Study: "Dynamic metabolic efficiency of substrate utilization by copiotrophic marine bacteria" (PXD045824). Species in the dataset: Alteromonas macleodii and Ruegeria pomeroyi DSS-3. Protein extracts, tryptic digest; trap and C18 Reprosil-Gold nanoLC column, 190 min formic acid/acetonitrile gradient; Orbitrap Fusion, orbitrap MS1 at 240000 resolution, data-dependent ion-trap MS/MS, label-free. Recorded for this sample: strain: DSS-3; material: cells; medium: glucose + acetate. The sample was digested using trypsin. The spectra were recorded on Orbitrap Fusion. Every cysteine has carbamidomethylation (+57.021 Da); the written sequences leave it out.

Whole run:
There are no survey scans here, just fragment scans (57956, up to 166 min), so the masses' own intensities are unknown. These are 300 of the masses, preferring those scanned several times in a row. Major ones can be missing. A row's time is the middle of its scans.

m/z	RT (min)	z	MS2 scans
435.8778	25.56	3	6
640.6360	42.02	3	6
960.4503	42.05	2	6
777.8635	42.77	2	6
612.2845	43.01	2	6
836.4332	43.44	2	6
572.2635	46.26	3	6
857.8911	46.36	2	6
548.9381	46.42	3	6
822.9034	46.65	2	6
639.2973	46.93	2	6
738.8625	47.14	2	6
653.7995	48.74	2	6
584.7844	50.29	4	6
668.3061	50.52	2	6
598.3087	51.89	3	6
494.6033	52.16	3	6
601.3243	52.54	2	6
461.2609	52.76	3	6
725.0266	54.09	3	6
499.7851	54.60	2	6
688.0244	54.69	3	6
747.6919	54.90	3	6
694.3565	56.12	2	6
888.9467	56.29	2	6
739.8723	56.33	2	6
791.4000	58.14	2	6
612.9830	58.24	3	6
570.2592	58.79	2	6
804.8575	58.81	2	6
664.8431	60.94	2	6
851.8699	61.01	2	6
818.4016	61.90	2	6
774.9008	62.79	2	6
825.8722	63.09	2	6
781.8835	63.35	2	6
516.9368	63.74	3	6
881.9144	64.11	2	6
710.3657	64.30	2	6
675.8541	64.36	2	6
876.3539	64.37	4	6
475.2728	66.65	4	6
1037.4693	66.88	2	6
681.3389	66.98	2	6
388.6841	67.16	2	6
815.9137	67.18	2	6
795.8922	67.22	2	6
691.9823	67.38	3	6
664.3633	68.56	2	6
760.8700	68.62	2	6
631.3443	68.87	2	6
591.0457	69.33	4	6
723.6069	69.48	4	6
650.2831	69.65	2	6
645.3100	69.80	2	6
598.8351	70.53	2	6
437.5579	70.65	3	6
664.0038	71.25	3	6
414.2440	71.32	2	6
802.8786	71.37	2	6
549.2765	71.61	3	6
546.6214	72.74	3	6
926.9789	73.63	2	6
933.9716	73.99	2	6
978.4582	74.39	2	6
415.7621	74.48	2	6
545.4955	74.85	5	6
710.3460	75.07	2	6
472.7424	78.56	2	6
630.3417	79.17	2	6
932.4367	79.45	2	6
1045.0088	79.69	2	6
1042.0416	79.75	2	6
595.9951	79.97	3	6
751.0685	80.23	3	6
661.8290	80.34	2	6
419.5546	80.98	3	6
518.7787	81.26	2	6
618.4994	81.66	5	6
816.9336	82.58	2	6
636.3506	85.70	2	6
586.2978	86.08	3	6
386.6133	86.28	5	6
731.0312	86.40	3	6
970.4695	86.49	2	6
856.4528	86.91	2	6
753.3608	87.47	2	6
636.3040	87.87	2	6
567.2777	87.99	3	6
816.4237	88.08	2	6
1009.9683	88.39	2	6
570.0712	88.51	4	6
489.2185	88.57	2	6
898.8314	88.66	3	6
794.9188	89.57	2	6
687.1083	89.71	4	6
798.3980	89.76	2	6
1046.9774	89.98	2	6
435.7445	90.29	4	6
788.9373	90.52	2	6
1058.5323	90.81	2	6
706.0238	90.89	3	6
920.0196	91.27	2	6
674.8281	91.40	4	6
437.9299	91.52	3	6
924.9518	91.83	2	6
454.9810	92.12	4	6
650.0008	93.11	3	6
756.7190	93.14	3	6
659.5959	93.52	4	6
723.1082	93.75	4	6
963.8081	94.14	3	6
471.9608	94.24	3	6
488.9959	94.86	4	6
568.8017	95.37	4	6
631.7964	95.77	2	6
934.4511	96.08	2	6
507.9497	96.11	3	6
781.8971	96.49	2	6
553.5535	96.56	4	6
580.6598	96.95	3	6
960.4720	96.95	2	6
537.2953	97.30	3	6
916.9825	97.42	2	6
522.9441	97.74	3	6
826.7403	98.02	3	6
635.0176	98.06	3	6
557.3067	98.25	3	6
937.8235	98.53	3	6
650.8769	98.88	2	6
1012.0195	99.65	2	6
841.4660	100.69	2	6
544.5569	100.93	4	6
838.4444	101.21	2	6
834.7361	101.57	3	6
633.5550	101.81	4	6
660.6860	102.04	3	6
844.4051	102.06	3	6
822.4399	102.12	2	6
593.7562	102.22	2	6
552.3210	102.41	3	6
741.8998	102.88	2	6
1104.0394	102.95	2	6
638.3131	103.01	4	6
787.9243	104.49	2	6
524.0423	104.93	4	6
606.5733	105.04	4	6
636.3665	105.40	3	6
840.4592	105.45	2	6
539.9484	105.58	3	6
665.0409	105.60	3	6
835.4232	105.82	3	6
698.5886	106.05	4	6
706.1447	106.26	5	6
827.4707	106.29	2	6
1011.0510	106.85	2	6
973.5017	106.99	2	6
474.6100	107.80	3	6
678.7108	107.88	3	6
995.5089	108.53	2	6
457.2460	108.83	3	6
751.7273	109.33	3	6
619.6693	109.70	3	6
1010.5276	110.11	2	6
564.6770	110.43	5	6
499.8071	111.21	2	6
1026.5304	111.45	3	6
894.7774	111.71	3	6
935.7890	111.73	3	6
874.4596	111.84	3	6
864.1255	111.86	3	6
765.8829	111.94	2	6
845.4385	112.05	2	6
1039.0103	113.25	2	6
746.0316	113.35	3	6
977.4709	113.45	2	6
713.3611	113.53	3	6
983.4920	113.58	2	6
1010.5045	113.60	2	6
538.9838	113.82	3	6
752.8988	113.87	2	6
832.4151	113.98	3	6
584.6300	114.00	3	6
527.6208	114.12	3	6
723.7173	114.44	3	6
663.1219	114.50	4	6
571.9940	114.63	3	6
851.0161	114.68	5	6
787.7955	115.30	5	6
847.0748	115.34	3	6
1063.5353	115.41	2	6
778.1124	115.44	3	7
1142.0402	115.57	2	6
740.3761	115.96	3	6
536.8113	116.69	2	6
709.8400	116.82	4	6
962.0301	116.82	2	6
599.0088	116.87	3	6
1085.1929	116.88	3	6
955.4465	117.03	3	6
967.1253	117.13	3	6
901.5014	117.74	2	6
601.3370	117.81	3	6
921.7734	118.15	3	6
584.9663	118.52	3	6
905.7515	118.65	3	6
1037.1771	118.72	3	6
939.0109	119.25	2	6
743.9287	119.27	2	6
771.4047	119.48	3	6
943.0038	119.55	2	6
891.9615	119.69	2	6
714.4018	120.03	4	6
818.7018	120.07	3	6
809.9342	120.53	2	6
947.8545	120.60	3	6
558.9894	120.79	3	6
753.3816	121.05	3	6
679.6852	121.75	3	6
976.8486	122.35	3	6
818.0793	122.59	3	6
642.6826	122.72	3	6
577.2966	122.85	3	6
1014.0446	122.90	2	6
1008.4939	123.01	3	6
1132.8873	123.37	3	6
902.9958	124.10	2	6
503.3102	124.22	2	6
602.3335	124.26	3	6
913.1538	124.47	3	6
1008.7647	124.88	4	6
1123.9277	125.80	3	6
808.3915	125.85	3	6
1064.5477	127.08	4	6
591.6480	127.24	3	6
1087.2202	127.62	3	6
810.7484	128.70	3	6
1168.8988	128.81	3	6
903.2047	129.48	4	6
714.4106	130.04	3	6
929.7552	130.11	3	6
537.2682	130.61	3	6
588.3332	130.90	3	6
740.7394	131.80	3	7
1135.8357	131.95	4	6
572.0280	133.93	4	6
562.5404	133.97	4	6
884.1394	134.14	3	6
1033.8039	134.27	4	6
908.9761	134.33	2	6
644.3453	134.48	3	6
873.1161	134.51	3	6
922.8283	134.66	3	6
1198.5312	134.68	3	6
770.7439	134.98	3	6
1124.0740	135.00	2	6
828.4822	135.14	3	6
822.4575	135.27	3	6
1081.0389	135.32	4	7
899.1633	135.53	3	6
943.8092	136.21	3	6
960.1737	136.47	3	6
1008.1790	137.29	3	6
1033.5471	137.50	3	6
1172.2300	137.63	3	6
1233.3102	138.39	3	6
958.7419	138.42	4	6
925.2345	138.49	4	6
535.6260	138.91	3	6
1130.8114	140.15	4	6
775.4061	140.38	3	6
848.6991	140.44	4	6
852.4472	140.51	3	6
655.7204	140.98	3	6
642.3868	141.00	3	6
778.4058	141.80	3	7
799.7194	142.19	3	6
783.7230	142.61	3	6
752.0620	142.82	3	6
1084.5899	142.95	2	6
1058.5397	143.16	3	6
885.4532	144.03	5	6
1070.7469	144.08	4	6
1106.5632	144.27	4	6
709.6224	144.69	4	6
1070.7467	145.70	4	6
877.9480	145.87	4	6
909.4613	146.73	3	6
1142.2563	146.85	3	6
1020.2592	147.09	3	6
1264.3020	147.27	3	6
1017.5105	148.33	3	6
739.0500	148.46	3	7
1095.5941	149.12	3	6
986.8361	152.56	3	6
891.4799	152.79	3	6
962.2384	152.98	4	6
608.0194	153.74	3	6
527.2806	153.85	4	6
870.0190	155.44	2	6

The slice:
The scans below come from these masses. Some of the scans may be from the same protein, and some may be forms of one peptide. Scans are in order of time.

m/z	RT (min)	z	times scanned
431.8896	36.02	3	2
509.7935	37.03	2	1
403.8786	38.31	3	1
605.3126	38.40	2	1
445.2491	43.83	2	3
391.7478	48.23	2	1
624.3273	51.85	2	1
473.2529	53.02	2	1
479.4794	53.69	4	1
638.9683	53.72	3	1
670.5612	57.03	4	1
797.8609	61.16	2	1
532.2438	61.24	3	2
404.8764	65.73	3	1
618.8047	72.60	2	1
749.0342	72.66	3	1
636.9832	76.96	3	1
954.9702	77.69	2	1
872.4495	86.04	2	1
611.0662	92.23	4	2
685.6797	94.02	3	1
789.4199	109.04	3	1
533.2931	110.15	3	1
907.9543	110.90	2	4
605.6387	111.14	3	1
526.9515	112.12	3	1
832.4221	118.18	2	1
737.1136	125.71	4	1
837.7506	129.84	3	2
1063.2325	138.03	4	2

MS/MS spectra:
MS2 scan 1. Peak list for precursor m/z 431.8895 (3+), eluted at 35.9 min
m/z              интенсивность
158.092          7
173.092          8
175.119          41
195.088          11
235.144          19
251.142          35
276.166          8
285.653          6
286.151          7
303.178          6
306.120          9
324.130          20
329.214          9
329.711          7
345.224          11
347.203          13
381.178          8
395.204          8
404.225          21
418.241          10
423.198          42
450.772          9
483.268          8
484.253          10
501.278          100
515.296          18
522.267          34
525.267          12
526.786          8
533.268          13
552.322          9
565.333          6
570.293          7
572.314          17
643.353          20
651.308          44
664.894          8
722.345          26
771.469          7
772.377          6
Top candidate: HGEVVEAAPTQR
Confidence: almost certain, 99%
Fragment ions: {"y4": 501.278, "b6": 651.308, "b4": 423.198, "y1": 175.119, "y4^2": 251.142, "b5": 522.267, "b7": 722.345, "y3": 404.225, "b3": 324.130, "y6": 643.353, "y5": 572.314, "b2": 195.088, "y4-NH3": 484.253, "b3-H2O": 306.120, "y4-H2O": 483.268, "a4": 395.204, "y1-NH3": 158.092, "y11-NH3^2": 570.293, "y2-NH3": 286.151, "y2": 303.178}

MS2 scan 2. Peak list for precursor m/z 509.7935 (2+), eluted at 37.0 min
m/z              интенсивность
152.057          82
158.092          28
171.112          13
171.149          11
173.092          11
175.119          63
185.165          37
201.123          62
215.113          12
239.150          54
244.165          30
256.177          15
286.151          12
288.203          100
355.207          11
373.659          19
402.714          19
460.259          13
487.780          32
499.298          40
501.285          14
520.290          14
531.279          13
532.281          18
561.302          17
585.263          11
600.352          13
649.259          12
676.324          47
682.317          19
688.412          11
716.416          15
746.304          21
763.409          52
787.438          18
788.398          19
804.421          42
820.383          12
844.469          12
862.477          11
Top candidate: VRYTPVAGR
Confidence: almost certain, 99%
Fragment ions: {"y1": 175.119, "b2-NH3": 239.150, "y7": 763.409, "y5": 499.298, "y1-NH3": 158.092, "b7": 787.438, "b2": 256.177, "b6": 716.416, "b4": 520.290, "parent-NH3^2": 501.285, "y8^2": 460.259, "y6": 600.352, "b8": 844.469, "y3-NH3": 286.151, "y2-NH3": 215.113, "a6": 688.412}

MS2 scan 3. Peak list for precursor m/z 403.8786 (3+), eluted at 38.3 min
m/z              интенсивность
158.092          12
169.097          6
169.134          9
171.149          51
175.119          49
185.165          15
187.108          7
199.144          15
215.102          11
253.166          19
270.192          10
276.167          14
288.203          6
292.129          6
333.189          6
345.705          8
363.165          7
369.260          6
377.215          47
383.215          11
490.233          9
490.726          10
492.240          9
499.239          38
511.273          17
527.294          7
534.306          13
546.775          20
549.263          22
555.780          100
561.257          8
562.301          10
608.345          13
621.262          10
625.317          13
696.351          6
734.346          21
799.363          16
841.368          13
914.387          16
Top candidate: VLRYEGDTTR
Confidence: almost certain, 99%
Fragment ions: {"y9^2": 555.780, "y1": 175.119, "y3": 377.215, "y8^2": 499.239, "y5": 549.263, "y9-H2O^2": 546.775, "a2": 185.165, "y2": 276.167, "y7": 841.368, "y1-NH3": 158.092, "y8-NH3^2": 490.726, "int LRYE": 562.301, "int LR": 270.192, "y8-H2O^2": 490.233, "y4": 492.240, "b3": 369.260}

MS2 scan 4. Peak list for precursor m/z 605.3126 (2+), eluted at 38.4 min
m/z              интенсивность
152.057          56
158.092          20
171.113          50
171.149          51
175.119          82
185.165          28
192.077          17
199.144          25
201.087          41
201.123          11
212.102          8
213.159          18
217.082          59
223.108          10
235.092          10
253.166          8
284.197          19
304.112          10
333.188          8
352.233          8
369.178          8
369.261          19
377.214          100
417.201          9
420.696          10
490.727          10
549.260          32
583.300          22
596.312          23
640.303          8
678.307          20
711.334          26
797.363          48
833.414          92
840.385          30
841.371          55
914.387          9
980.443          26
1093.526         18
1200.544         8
Same neutral mass as scan 3, at another charge and at about the same time. Recurring here: that scan's b3, y1, y3, y5 and y7.
Top candidate: VLRYEGDTTR
Confidence: almost certain, 99%
Fragment ions: {"y3": 377.214, "b7": 833.414, "y1": 175.119, "int DT": 217.082, "y7": 841.371, "y5": 549.260, "a2": 185.165, "y8-NH3": 980.443, "parent-H2O^2": 596.312, "y1-NH3": 158.092, "y6": 678.307, "b3": 369.261, "y9-NH3": 1093.526, "b2": 213.159, "y8-NH3^2": 490.727, "b3-NH3": 352.233}

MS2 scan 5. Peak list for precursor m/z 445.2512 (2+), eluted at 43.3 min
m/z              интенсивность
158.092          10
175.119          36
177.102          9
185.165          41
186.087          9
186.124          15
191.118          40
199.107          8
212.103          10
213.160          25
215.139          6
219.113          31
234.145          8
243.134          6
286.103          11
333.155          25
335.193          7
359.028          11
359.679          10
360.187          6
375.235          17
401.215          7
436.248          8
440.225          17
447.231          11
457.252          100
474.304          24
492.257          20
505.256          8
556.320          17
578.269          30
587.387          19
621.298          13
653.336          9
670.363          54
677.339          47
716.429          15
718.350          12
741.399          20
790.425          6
Top candidate: VLVMQSGR
Confidence: almost certain, 99%
Fragment ions: {"y6": 677.339, "a2": 185.165, "y1": 175.119, "y5": 578.269, "b2": 213.160, "y4": 447.231, "y1-NH3": 158.092, "parent-H2O^2": 436.248, "y7": 790.425}
Likely co-fragmented peptide: FANVPNAR, 2+, precursor 444.74. Ions: b2 219.113, b3 333.155, y4 457.252, y5 556.320, y6 670.363, y7 741.399

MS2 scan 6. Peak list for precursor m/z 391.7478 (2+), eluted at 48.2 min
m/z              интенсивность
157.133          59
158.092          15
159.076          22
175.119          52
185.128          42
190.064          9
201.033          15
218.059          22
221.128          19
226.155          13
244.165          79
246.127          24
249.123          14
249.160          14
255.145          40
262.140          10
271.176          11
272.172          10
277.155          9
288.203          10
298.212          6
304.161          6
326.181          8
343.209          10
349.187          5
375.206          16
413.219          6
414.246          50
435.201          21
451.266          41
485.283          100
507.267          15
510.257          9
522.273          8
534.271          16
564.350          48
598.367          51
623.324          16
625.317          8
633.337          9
Top candidate: ALIAAAPR
Confidence: almost certain, 99%
Fragment ions: {"y5": 485.283, "a2": 157.133, "y1": 175.119, "y6": 598.367, "y4": 414.246, "b2": 185.128, "y2-NH3": 255.145, "y1-NH3": 158.092, "y3": 343.209, "y2": 272.172, "y3-NH3": 326.181, "b3": 298.212}

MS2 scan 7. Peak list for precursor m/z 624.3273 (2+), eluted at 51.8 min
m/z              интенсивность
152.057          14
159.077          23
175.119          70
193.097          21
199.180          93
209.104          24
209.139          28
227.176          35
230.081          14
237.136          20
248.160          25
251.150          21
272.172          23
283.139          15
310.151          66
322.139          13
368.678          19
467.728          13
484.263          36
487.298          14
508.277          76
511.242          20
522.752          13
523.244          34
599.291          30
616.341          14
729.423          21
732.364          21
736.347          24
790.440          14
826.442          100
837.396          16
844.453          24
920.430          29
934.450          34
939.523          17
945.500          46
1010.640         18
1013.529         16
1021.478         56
Top candidate: LLTGMSHPYTK
Confidence: almost certain, 99%
Fragment ions: {"a2": 199.180, "y4": 508.277, "y9": 1021.478, "b2": 227.176, "y8": 920.430, "y2": 248.160, "y6": 732.364, "y9^2": 511.242}
Likely co-fragmented peptide: TGYM(ox)TTIHAYTGDQPTHDTAHR, 4+, precursor 623.28. Ions: b2 159.077, y1 175.119, b3 322.139, y4 484.263, y5 599.291, y6 736.347, y7 837.396, y8 934.450

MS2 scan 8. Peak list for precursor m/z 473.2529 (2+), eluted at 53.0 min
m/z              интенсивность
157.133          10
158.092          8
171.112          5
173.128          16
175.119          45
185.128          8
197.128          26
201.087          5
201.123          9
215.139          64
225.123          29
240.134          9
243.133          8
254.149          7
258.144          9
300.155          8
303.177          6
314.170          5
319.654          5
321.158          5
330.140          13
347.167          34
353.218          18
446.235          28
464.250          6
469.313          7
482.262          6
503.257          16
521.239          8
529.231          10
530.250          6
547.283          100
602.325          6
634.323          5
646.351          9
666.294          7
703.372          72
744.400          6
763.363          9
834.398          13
Top candidate: ELGVTVGDR
Confidence: almost certain, 99%
Fragment ions: {"y5": 547.283, "y7": 703.372, "a2": 215.139, "y1": 175.119, "y3": 347.167, "b2-H2O": 225.123, "y4": 446.235, "int VT-CO": 173.128, "y3-NH3": 330.140, "int GVT": 258.144, "int VT": 201.123, "y6": 646.351, "int GVT-H2O": 240.134, "b2": 243.133, "y1-NH3": 158.092, "b3": 300.155, "b5-H2O": 482.262, "parent-H2O^2": 464.250, "int LG": 171.112}

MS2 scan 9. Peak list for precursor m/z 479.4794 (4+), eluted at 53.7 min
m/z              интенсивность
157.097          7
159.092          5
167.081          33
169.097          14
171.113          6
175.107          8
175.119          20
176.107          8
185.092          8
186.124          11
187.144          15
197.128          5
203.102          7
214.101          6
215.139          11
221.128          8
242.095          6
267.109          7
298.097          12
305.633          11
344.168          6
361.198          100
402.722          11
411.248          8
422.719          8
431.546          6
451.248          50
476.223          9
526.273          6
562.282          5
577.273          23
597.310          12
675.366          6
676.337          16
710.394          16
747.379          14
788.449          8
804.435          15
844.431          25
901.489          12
Top candidate: QMVCHETGKPAVTDWR
Confidence: highly likely, 90%
Fragment ions: {"y2": 361.198, "y7": 844.431, "y4": 577.273, "y1": 175.119, "y5": 676.337, "y6": 747.379, "int PA": 169.097, "int CH": 298.097, "int GK": 186.124, "y3": 476.223, "y7^2": 422.719, "int HE": 267.109, "y2-NH3": 344.168, "int AV": 171.113, "b2-H2O": 242.095, "imm. W": 159.092}

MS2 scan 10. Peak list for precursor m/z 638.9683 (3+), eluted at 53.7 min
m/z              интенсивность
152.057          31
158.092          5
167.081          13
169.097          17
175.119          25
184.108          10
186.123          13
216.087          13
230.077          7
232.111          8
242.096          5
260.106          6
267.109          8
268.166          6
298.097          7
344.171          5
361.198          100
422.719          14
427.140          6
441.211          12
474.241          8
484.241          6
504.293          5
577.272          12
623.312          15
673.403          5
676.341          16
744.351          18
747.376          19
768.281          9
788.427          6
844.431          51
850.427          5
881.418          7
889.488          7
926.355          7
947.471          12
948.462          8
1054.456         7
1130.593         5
Same neutral mass as scan 9, in a different charge state and at about the same time. Shared peaks include that scan's y1, y2, y4, y5, y6, y7 and y7^2.
Top candidate: QMVCHETGKPAVTDWR
Confidence: almost certain, 99%
Fragment ions: {"y2": 361.198, "y7": 844.431, "y1": 175.119, "y6": 747.376, "int PA": 169.097, "y5": 676.341, "y7^2": 422.719, "int GK": 186.123, "y4": 577.272, "b6-NH3": 768.281, "int HE": 267.109, "a2": 232.111, "int CH": 298.097, "b8-NH3": 926.355, "int PAVTD": 484.241, "b2": 260.106, "int CHE": 427.140, "int PAV": 268.166, "b2-H2O": 242.096, "y1-NH3": 158.092, "y10": 1130.593, "y2-NH3": 344.171}

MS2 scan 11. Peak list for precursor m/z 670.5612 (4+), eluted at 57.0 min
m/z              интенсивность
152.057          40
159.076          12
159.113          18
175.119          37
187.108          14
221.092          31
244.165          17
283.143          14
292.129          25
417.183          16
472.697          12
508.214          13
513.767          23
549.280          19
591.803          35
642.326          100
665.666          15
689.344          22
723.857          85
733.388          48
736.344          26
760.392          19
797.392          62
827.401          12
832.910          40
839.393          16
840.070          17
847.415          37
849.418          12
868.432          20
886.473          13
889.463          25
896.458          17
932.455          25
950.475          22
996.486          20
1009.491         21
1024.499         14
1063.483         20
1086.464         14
Top candidate: unassigned

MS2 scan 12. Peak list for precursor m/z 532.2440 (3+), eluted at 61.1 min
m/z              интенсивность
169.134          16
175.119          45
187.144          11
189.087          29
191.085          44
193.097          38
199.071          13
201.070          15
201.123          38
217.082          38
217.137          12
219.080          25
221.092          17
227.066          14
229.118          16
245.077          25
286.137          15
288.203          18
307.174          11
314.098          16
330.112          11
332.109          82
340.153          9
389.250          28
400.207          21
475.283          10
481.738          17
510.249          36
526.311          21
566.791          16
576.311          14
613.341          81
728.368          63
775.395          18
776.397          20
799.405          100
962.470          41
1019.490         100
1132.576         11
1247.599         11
Top candidate: MSEDLGYADSHTIR
Confidence: almost certain, 99%
Fragment ions: {"y7": 799.405, "y9": 1019.490, "int SED": 332.109, "y5": 613.341, "y6": 728.368, "y1": 175.119, "a2": 191.085, "y8": 962.470, "int DL-CO": 201.123, "int SE": 217.082, "int GY-CO": 193.097, "y9^2": 510.249, "int SE-CO": 189.087, "y3": 389.250, "b2": 219.080, "int ED": 245.077, "y4": 526.311, "y7^2": 400.207, "y2": 288.203, "int GY": 221.092, "y8^2": 481.738, "int DL": 229.118, "y10^2": 566.791, "int SED-H2O": 314.098, "b2-H2O": 201.070, "int ED-H2O": 227.066, "int SE-H2O": 199.071, "b3-H2O": 330.112, "y10": 1132.576, "y5^2": 307.174, "y11": 1247.599}

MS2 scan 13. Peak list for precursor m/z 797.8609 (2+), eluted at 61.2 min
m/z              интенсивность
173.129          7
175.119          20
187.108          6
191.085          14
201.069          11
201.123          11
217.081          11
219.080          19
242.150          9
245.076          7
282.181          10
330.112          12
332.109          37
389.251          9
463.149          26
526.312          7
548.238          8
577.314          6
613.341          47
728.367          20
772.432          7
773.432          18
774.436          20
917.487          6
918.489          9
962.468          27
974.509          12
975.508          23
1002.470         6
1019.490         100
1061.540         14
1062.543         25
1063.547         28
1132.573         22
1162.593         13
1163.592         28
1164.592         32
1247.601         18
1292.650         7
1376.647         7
The same neutral mass as scan 12, in a different charge state and at about the same time. The peaks in common include scan 12's y3, y4, y5, y6, y8, y9, y10 and y11.
Top candidate: MSEDLGYADSHTIR
Confidence: almost certain, 99%
Fragment ions: {"y9": 1019.490, "y5": 613.341, "int SED": 332.109, "y8": 962.468, "b4": 463.149, "y10": 1132.573, "y1": 175.119, "y6": 728.367, "b2": 219.080, "y11": 1247.601, "a2": 191.085, "b3-H2O": 330.112, "int SE": 217.081, "b2-H2O": 201.069, "y3": 389.251, "int ED": 245.076, "y4": 526.312, "y12": 1376.647, "y9-NH3": 1002.470}

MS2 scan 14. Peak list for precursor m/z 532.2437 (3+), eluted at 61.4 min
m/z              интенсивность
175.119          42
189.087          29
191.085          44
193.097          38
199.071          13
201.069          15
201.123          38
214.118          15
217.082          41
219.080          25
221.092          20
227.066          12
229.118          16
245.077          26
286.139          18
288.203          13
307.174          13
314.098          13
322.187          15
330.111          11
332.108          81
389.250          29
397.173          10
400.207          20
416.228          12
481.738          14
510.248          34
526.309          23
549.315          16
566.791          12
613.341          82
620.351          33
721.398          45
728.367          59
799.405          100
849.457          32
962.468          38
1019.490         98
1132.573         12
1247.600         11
Same precursor as scan 12 and at about the same time. The peaks in common include that scan's y7^2, y8, y8^2, y9, y9^2, y10, y10^2 and y11.
Top candidate: MSEDLGYADSHTIR
Confidence: almost certain, 99%
Fragment ions: {"y7": 799.405, "y9": 1019.490, "y5": 613.341, "int SED": 332.108, "y6": 728.367, "a2": 191.085, "y1": 175.119, "int SE": 217.082, "int DL-CO": 201.123, "int GY-CO": 193.097, "y8": 962.468, "y9^2": 510.248, "y3": 389.250, "int SE-CO": 189.087, "int ED": 245.077, "b2": 219.080, "y4": 526.309, "y7^2": 400.207, "int GY": 221.092, "int DLG": 286.139, "int DL": 229.118, "b2-H2O": 201.069, "y8^2": 481.738, "int SED-H2O": 314.098, "y5^2": 307.174, "int SE-H2O": 199.071, "y2": 288.203, "y10^2": 566.791, "int ED-H2O": 227.066, "y10": 1132.573, "y11": 1247.600, "b3-H2O": 330.111}

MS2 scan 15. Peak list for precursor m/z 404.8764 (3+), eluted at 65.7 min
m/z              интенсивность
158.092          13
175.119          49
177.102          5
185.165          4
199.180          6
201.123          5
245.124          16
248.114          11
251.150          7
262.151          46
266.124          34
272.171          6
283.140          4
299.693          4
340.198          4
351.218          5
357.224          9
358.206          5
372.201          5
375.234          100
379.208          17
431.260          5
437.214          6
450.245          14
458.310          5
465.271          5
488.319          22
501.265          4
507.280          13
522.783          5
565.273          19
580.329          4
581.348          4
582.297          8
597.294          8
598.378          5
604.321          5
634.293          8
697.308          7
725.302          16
Top candidate: GAHLADCLLSR
Confidence: almost certain, 99%
Fragment ions: {"y3": 375.234, "y1": 175.119, "y2": 262.151, "b3": 266.124, "y4": 488.319, "b6": 565.273, "b4": 379.208, "y2-NH3": 245.124, "b7": 725.302, "b5": 450.245, "y1-NH3": 158.092, "b3-H2O": 248.114, "y3-H2O": 357.224, "int HL": 251.150, "a7": 697.308, "int HLAD": 437.214, "y3-NH3": 358.206, "int LS": 201.123, "b6^2": 283.140}

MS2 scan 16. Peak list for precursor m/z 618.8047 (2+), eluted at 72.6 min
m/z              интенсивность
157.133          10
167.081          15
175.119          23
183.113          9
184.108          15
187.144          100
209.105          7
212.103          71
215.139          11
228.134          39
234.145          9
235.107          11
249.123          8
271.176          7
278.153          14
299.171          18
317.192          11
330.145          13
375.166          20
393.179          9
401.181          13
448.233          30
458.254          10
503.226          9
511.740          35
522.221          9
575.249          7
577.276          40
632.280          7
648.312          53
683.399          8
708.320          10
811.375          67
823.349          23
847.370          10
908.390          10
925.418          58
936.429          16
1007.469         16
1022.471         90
Top candidate: TIPNYAEMAAR
Confidence: almost certain, 99%
Fragment ions: {"a2": 187.144, "y9": 1022.471, "int PN": 212.103, "y7": 811.375, "y8": 925.418, "y6": 648.312, "y5": 577.276, "y9^2": 511.740, "y4": 448.233, "y1": 175.119, "int PNY": 375.166, "int PN-CO": 184.108, "b2": 215.139, "int YA": 235.107, "y3": 317.192, "y8-NH3": 908.390, "y9-NH3^2": 503.226, "int PNYAE": 575.249}

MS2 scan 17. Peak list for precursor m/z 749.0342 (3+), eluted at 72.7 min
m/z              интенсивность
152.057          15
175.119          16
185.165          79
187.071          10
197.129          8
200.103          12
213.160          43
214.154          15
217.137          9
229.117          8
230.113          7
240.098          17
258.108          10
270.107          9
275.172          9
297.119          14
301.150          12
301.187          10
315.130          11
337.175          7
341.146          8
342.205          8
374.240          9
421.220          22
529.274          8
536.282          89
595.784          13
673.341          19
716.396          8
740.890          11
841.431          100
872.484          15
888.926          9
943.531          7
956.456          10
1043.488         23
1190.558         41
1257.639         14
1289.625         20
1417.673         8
Top candidate: IVEQGETAQVFSDPAHPYTR
Confidence: almost certain, 99%
Fragment ions: {"y7": 841.431, "y4": 536.282, "a2": 185.165, "b2": 213.160, "y10": 1190.558, "y9": 1043.488, "y7^2": 421.220, "b12": 1289.625, "y5": 673.341, "int EQ-H2O": 240.098, "y1": 175.119, "int EQG-H2O": 297.119, "y10^2": 595.784, "int AQ": 200.103, "int TAQ": 301.150, "int EQG": 315.130, "int EQ": 258.108, "int GE": 187.071, "y12": 1417.673, "int VE": 229.117, "b3": 342.205, "int EQ-CO": 230.113, "y5^2": 337.175}
Likely co-fragmented peptide: QIAENAGVDGAVVAGK, 2+, precursor 749.90. Ions: y3 275.172, y4 374.240, y8 716.396, y10 872.484, y14 1257.639

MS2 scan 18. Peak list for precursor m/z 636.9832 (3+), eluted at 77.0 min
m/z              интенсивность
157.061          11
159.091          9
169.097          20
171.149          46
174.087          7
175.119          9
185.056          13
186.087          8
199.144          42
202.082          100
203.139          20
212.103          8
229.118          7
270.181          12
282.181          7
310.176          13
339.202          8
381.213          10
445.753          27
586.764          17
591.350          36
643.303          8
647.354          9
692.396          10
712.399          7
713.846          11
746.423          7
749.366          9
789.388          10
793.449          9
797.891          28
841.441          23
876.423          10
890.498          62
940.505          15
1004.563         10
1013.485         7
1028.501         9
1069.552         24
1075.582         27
Top candidate: SNIPALGGWHSHNDLYK
Confidence: almost certain, 99%
Fragment ions: {"b2": 202.082, "y14^2": 797.891, "y2": 310.176, "b2-NH3": 185.056, "y12^2": 713.846, "y6": 789.388, "y7": 876.423, "imm. W": 159.091, "y13^2": 749.366, "int PALG": 339.202, "y8": 1013.485, "a2": 174.087, "int IPA": 282.181}

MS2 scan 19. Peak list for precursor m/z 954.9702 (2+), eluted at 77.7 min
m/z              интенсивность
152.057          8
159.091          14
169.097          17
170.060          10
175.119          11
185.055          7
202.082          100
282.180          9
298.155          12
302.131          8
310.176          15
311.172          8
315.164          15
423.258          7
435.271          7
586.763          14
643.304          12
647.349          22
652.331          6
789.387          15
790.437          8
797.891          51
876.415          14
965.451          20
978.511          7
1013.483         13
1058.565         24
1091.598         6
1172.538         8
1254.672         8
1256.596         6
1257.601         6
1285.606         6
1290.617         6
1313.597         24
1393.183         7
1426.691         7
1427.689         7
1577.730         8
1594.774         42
The same neutral mass as scan 18, in a different charge state. Shared peaks include scan 18's b2, y2, y6, y7, y8 and y14^2.
Top candidate: SNIPALGGWHSHNDLYK
Confidence: almost certain, 99%
Fragment ions: {"b2": 202.082, "y14^2": 797.891, "y14": 1594.774, "y11": 1313.597, "int PA": 169.097, "y6": 789.387, "y2": 310.176, "b3": 315.164, "y7": 876.415, "imm. W": 159.091, "y8": 1013.483, "int IPA": 282.180, "y14-NH3": 1577.730, "b2-NH3": 185.055, "y12 isotope": 1427.689, "y3": 423.258, "y12": 1426.691, "b12": 1257.601, "y10": 1256.596, "y5": 652.331}

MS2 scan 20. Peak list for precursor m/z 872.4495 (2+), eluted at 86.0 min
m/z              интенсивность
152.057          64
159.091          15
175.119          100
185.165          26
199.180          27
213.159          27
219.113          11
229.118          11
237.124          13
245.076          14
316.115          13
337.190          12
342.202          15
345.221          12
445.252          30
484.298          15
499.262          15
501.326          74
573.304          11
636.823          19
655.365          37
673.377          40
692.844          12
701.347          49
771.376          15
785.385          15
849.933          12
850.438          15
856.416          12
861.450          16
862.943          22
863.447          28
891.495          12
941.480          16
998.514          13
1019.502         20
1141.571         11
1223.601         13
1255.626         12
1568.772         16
Top candidate: LLDEAGWAVDGDGIRR picked at isotope +1
Confidence: highly likely, 90%
Fragment ions: {"y1": 175.119, "y4": 501.326, "y13^2": 701.347, "y6": 673.377, "y6-H2O": 655.365, "parent-H2O^2 isotope": 863.447, "a2": 199.180, "parent-H2O^2": 862.943, "y12^2": 636.823, "b15": 1568.772, "y9-NH3": 941.480, "y7-NH3": 771.376, "imm. W": 159.091, "y4-NH3": 484.298, "b7": 785.385, "b3": 342.202, "int DE": 245.076, "int DEA": 316.115, "b8": 856.416, "y12-NH3": 1255.626, "int LD": 229.118}

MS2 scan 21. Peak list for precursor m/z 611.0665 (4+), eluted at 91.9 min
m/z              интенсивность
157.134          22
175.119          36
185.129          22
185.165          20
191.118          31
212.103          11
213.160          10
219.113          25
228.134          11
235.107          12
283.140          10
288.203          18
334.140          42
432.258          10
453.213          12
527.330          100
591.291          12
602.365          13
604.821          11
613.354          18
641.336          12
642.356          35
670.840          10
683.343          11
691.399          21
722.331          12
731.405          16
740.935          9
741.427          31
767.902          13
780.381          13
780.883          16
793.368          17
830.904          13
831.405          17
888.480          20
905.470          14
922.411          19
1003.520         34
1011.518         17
Top candidate: ALAPNAQITGYMVQMGPHRIDR picked at isotope +2
Confidence: about even, 60%
Fragment ions: {"y1": 175.119, "a2": 157.134, "b2": 185.129, "y14^2 isotope": 831.405, "y13^2 isotope": 780.883, "y13^2": 780.381, "y14^2": 830.904, "y10^2": 604.821}

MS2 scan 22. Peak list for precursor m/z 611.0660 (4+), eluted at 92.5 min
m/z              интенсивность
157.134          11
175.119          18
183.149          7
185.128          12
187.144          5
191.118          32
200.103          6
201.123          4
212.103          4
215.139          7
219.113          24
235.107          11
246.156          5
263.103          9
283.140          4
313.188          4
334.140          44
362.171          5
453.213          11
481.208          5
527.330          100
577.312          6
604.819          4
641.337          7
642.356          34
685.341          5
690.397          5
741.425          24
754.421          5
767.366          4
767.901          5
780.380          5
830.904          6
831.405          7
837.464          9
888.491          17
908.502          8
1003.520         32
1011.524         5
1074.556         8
Top candidate: ALAPNAQITGYMVQMGPHRIDR picked at isotope +2
Confidence: about even, 60%
Fragment ions: {"y1": 175.119, "b2": 185.128, "a2": 157.134, "y14^2 isotope": 831.405, "y14^2": 830.904, "y13^2": 780.380, "y10^2": 604.819}

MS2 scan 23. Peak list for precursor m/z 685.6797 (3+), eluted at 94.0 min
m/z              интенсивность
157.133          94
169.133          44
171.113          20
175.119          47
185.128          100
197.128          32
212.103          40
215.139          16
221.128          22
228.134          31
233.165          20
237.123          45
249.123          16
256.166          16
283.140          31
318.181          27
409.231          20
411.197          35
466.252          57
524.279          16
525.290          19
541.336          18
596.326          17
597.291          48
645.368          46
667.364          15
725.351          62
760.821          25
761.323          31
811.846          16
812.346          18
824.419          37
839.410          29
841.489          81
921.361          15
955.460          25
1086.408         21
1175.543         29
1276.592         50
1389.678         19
Top candidate: ALAPNAQITGYMVQMGPHR
Confidence: almost certain, 99%
Fragment ions: {"b2": 185.128, "a2": 157.133, "y6": 725.351, "y4": 466.252, "y11": 1276.592, "y5": 597.291, "y1": 175.119, "int PN": 212.103, "y7": 824.419, "int PNAQ": 411.197, "int IT-H2O": 197.128, "int APN": 283.140, "int VQ": 228.134, "y10": 1175.543, "y8": 955.460, "y3": 409.231, "y12": 1389.678, "int IT": 215.139, "int PNAQI": 524.279, "b3": 256.166}

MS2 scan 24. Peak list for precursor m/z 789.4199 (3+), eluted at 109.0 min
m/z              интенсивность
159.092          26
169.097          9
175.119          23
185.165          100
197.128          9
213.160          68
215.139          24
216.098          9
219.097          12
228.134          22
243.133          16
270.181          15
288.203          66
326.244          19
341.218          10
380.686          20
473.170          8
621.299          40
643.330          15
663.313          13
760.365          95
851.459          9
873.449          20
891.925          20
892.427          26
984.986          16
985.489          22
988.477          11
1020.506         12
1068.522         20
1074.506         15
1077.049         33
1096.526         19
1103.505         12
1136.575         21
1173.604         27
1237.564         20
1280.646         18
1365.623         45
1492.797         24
Top candidate: not identified
Seems to contain ions of: VLGAYTRPWEWAE, 2+, precursor 789.39. Ions: b2 213.160, y2 219.097, b3 270.181, b4 341.218, y8 1074.506, b10 1173.604, y9 1237.564, y11 1365.623

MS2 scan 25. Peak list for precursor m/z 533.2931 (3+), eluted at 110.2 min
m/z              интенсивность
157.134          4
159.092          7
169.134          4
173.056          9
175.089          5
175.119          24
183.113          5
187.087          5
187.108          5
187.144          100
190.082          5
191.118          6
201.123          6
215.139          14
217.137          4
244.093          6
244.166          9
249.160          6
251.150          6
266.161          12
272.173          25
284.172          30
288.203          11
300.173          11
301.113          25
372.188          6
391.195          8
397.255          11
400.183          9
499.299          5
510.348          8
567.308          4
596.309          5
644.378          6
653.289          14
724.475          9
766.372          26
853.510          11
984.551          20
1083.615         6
Top candidate: TIGDQVMETILIHK
Confidence: almost certain, 99%
Fragment ions: {"a2": 187.144, "y2": 284.172, "int GDQ": 301.113, "y8": 984.551, "b2": 215.139, "y2-H2O": 266.161, "y3": 397.255, "y7": 853.510, "y6": 724.475, "a3": 244.166, "int GD": 173.056, "int GDQV": 400.183, "y4": 510.348, "y9": 1083.615, "int DQ": 244.093, "int IH": 251.150, "b6-H2O": 596.309}

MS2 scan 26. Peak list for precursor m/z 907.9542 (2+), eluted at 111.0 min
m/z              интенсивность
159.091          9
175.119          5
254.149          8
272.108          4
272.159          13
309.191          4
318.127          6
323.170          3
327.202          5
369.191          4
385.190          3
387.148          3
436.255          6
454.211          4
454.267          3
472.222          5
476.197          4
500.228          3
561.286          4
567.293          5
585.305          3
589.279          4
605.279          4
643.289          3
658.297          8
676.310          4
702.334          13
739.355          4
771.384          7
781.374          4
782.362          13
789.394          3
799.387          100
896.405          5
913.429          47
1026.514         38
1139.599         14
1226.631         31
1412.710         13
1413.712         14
Top candidate: IGTMWSIINPPGCVNR
Confidence: almost certain, 99%
Fragment ions: {"y7": 799.387, "y8": 913.429, "y9": 1026.514, "y11": 1226.631, "y12 isotope": 1413.712, "y10": 1139.599, "y7-NH3": 782.362, "b3": 272.159, "y6": 702.334, "y12": 1412.710, "imm. W": 159.091, "b6-H2O": 658.297, "b3-H2O": 254.149, "b7-H2O": 771.384, "int MW": 318.127, "y8-NH3": 896.405, "y1": 175.119, "int GTMW": 476.197, "b6": 676.310, "y5": 605.279, "b5": 589.279, "a5": 561.286, "b4-H2O": 385.190, "b7": 789.394}

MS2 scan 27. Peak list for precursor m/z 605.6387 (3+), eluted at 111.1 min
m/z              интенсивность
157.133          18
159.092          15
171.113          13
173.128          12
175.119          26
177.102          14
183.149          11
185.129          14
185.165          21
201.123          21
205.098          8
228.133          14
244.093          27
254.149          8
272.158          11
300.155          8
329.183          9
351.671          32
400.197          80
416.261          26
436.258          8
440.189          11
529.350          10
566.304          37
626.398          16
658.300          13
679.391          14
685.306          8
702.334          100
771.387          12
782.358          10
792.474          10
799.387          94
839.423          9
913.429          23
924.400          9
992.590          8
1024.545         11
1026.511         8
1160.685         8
The same neutral mass as scan 26, at another charge and at about the same time. The peaks in common include that scan's b3, y1, y6, y7, y8 and y9.
Top candidate: IGTMWSIINPPGCVNR
Confidence: highly likely, 90%
Fragment ions: {"y6": 702.334, "y7": 799.387, "y7^2": 400.197, "y6^2": 351.671, "y1": 175.119, "y8": 913.429, "int SI": 201.123, "imm. W": 159.092, "int IN": 228.133, "b2": 171.113, "b6-H2O": 658.300, "int SI-CO": 173.128, "b7-H2O": 771.387, "b3": 272.158, "y7-NH3": 782.358, "y9": 1026.511, "y6-NH3": 685.306, "b3-H2O": 254.149}
Likely co-fragmented peptide: AGDLADLPASLILPQGHK, 3+, precursor 606.00. Ions: b3 244.093, y5 566.304, y6 679.391, y7 792.474, y9 992.590, y11 1160.685

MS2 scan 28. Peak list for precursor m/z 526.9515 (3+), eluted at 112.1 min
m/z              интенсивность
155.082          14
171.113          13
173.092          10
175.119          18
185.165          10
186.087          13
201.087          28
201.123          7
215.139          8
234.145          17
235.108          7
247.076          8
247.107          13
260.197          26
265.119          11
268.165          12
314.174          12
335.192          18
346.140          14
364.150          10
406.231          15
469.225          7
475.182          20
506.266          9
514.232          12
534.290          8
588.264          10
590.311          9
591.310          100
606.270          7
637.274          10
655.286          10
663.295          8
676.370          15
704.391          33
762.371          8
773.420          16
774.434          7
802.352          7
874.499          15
Top candidate: EYAELVGLIGQATSK
Confidence: almost certain, 99%
Fragment ions: {"y6": 591.310, "y7": 704.391, "int AE": 201.087, "b4-H2O": 475.182, "y3": 335.192, "y2": 234.145, "y9": 874.499, "y4": 406.231, "int AT-H2O": 155.082, "b3-H2O": 346.140, "int GL": 171.113, "int GQ": 186.087, "a2": 265.119, "b3": 364.150, "int AT": 173.092, "b5-H2O": 588.264, "b7": 762.371, "y5": 534.290, "b5": 606.270, "int YA": 235.108}
Likely co-fragmented peptide: MDLHSAFPGIMDLK, 3+, precursor 525.60. Ions: b2 247.076, y2 260.197, y4 506.266, b6 655.286, y6 676.370, y7 773.420, b7 802.352

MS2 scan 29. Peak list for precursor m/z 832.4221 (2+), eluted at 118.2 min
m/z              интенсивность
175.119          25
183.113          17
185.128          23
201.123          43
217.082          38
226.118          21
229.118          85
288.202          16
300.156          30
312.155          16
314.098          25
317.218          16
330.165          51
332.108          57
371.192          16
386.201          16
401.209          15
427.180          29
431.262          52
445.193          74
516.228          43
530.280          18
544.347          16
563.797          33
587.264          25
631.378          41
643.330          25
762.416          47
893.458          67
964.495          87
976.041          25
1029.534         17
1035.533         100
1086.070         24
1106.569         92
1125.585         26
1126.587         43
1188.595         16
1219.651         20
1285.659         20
Top candidate: LDTDLAAAMMSINAVK
Confidence: almost certain, 99%
Fragment ions: {"y10": 1035.533, "y11": 1106.569, "y9": 964.495, "b2": 229.118, "b4": 445.193, "y8": 893.458, "int DTD": 332.108, "y4": 431.262, "b3": 330.165, "y7": 762.416, "a2": 201.123, "y6": 631.378, "int DT": 217.082, "int DLA": 300.156, "b4-H2O": 427.180, "int DTD-H2O": 314.098, "int LA": 185.128, "y12": 1219.651, "y3": 317.218, "int SINA": 386.201, "int DLAA": 371.192, "y5": 544.347, "b3-H2O": 312.155}

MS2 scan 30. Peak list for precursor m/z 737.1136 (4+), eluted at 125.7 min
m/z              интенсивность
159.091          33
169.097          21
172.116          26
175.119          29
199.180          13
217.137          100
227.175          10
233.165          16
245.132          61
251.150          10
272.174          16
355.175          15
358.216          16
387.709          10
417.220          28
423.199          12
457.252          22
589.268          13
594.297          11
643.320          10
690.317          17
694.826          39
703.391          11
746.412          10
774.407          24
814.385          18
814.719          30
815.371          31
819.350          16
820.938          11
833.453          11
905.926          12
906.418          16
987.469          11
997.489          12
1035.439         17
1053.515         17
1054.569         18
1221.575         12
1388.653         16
Top candidate: MIIFPAWLYHAVDPNETKETGDAGNR
Confidence: highly likely, 90%
Fragment ions: {"a2": 217.137, "b2": 245.132, "y13^2": 694.826, "imm. W": 159.091, "y22^3 isotope": 814.719, "y1": 175.119, "y4": 417.220, "int PA": 169.097, "y22^3": 814.385, "y7": 690.317, "y13": 1388.653, "y8": 819.350, "b3": 358.216, "int PAW": 355.175, "y6": 589.268, "int II-CO": 199.180, "y17^2": 905.926, "int HAVD": 423.199, "int II": 227.175}

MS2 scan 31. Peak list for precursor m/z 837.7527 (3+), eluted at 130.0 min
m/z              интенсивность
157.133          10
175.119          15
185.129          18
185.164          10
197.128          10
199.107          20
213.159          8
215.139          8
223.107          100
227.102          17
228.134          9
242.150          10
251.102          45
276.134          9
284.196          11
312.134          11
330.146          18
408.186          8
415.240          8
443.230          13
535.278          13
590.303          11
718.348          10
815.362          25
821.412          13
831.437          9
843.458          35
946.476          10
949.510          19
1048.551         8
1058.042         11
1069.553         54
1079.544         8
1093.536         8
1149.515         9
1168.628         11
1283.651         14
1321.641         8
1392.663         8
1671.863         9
Top candidate: SYFPTMIFQIDVPEPEDLNKK
Confidence: highly likely, 90%
Fragment ions: {"a2": 223.107, "y9": 1069.553, "b2": 251.102, "y7": 843.458, "int PT": 199.107, "int PTM": 330.146, "int PE": 227.102, "y11": 1283.651, "y9^2": 535.278, "int PTMI": 443.230, "int PTMIF": 590.303, "y10": 1168.628, "int QI": 242.150, "int VP": 197.128, "int LN": 228.134, "y14": 1671.863, "int FQ": 276.134, "y18-H2O^2": 1048.551}

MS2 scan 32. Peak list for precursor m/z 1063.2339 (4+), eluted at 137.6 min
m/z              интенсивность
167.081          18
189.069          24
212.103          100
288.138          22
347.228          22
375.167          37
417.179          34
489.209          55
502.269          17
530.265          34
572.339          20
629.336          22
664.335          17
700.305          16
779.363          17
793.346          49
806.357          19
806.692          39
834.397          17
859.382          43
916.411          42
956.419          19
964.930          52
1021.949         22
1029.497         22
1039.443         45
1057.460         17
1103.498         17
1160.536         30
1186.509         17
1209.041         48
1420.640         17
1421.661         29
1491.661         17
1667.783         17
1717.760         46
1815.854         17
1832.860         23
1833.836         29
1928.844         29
Top candidate: unidentified
Seems to contain ions of: MGVEIVPSHNELDYTFPNYNPNPEAMEMLHDMADTVK, 4+, precursor 1062.98. Ions: b2 189.069, b3 288.138, y3 347.228, b4 417.179, b5 530.265, b6 629.336, y6 664.335, y7 779.363, y9 1029.497, y10 1160.536, y13 1491.661, y15 1717.760, b16 1832.860, y17 1928.844

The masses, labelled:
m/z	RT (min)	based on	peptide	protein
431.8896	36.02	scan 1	HGEVVEAAPTQR	Peptide/opine/nickel uptake family ABC transporter, ATP-binding protein (Q5LWP9)
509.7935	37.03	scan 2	VRYTPVAGR	Uncharacterized protein (Q5LRX5)
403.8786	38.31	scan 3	VLRYEGDTTR	rluA
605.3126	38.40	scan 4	VLRYEGDTTR	rluA
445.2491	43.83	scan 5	VLVMQSGR	Peptide/opine/nickel uptake family ABC transporter, ATP-binding protein (Q5LWP9)
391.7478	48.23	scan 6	ALIAAAPR	Peptide/opine/nickel uptake family ABC transporter, ATP-binding protein (Q5LWP9)
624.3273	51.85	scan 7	LLTGMSHPYTK	Peptide/opine/nickel uptake family ABC transporter, ATP-binding protein (Q5LWP9)
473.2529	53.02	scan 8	ELGVTVGDR	lolE
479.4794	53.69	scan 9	QMVCHETGKPAVTDWR	rluA
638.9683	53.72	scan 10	QMVCHETGKPAVTDWR	rluA
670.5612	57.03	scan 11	unlabelled	-
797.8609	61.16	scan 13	MSEDLGYADSHTIR	Uncharacterized protein (Q5LRX5)
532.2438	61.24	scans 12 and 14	MSEDLGYADSHTIR	Uncharacterized protein (Q5LRX5)
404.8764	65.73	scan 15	GAHLADCLLSR	rluA
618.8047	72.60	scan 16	TIPNYAEMAAR	lolE
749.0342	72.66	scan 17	IVEQGETAQVFSDPAHPYTR	Peptide/opine/nickel uptake family ABC transporter, ATP-binding protein (Q5LWP9)
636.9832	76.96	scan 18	SNIPALGGWHSHNDLYK	Uncharacterized protein (Q5LRX5)
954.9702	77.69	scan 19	SNIPALGGWHSHNDLYK	Uncharacterized protein (Q5LRX5)
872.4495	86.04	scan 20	LLDEAGWAVDGDGIRR picked at isotope +1	yejA
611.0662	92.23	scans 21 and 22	ALAPNAQITGYMVQMGPHRIDR picked at isotope +2 (uncertain)	aroC, if the peptide is right
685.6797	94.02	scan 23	ALAPNAQITGYMVQMGPHR	aroC
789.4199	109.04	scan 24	unlabelled	-
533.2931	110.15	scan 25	TIGDQVMETILIHK	Peptide/opine/nickel uptake family ABC transporter, ATP-binding protein (Q5LWP9)
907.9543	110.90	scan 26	IGTMWSIINPPGCVNR	Uncharacterized protein (Q5LRX5)
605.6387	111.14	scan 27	IGTMWSIINPPGCVNR	Uncharacterized protein (Q5LRX5)
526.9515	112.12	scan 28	EYAELVGLIGQATSK	Uncharacterized protein (Q5LRX5)
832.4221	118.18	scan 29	LDTDLAAAMMSINAVK	aroC
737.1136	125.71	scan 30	MIIFPAWLYHAVDPNETKETGDAGNR	Uncharacterized protein (Q5LRX5)
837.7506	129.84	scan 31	SYFPTMIFQIDVPEPEDLNKK	Uncharacterized protein (Q5LRX5)
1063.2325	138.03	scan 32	unlabelled	-

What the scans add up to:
- Scans 1, 5, 6, 7, 17 and 25: 6 peptides of Peptide/opine/nickel uptake family ABC transporter, ATP-binding protein (SPO0098, Q5LWP9). These scans cover residues 102-115, 224-246 and 488-523 of its 532 residues.
- Scans 2, 12, 13, 14, 18, 19, 26, 27, 28, 30 and 31: 7 peptides of Uncharacterized protein (SPO1996, Q5LRX5). These scans cover residues 78-98, 117-133, 136-180 and 234-268 of its 281 residues.
- Scans 3, 4, 9, 10 and 15: 3 peptides of Pseudouridine synthase (rluA, Q5LN20). These scans cover residues 37-47 and 123-148 of its 215 residues.
- Scans 8 and 16: 2 peptides of Lipoprotein releasing system transmembrane protein LolE (lolE, Q5LUD1). These scans cover residues 108-118 and 189-197 of its 447 residues.
- Scans 23 and 29: 2 peptides of Chorismate synthase (aroC, Q5LX60). These scans cover residues 147-165 and 229-244 of its 366 residues. Scans 21 and 22 may belong here too.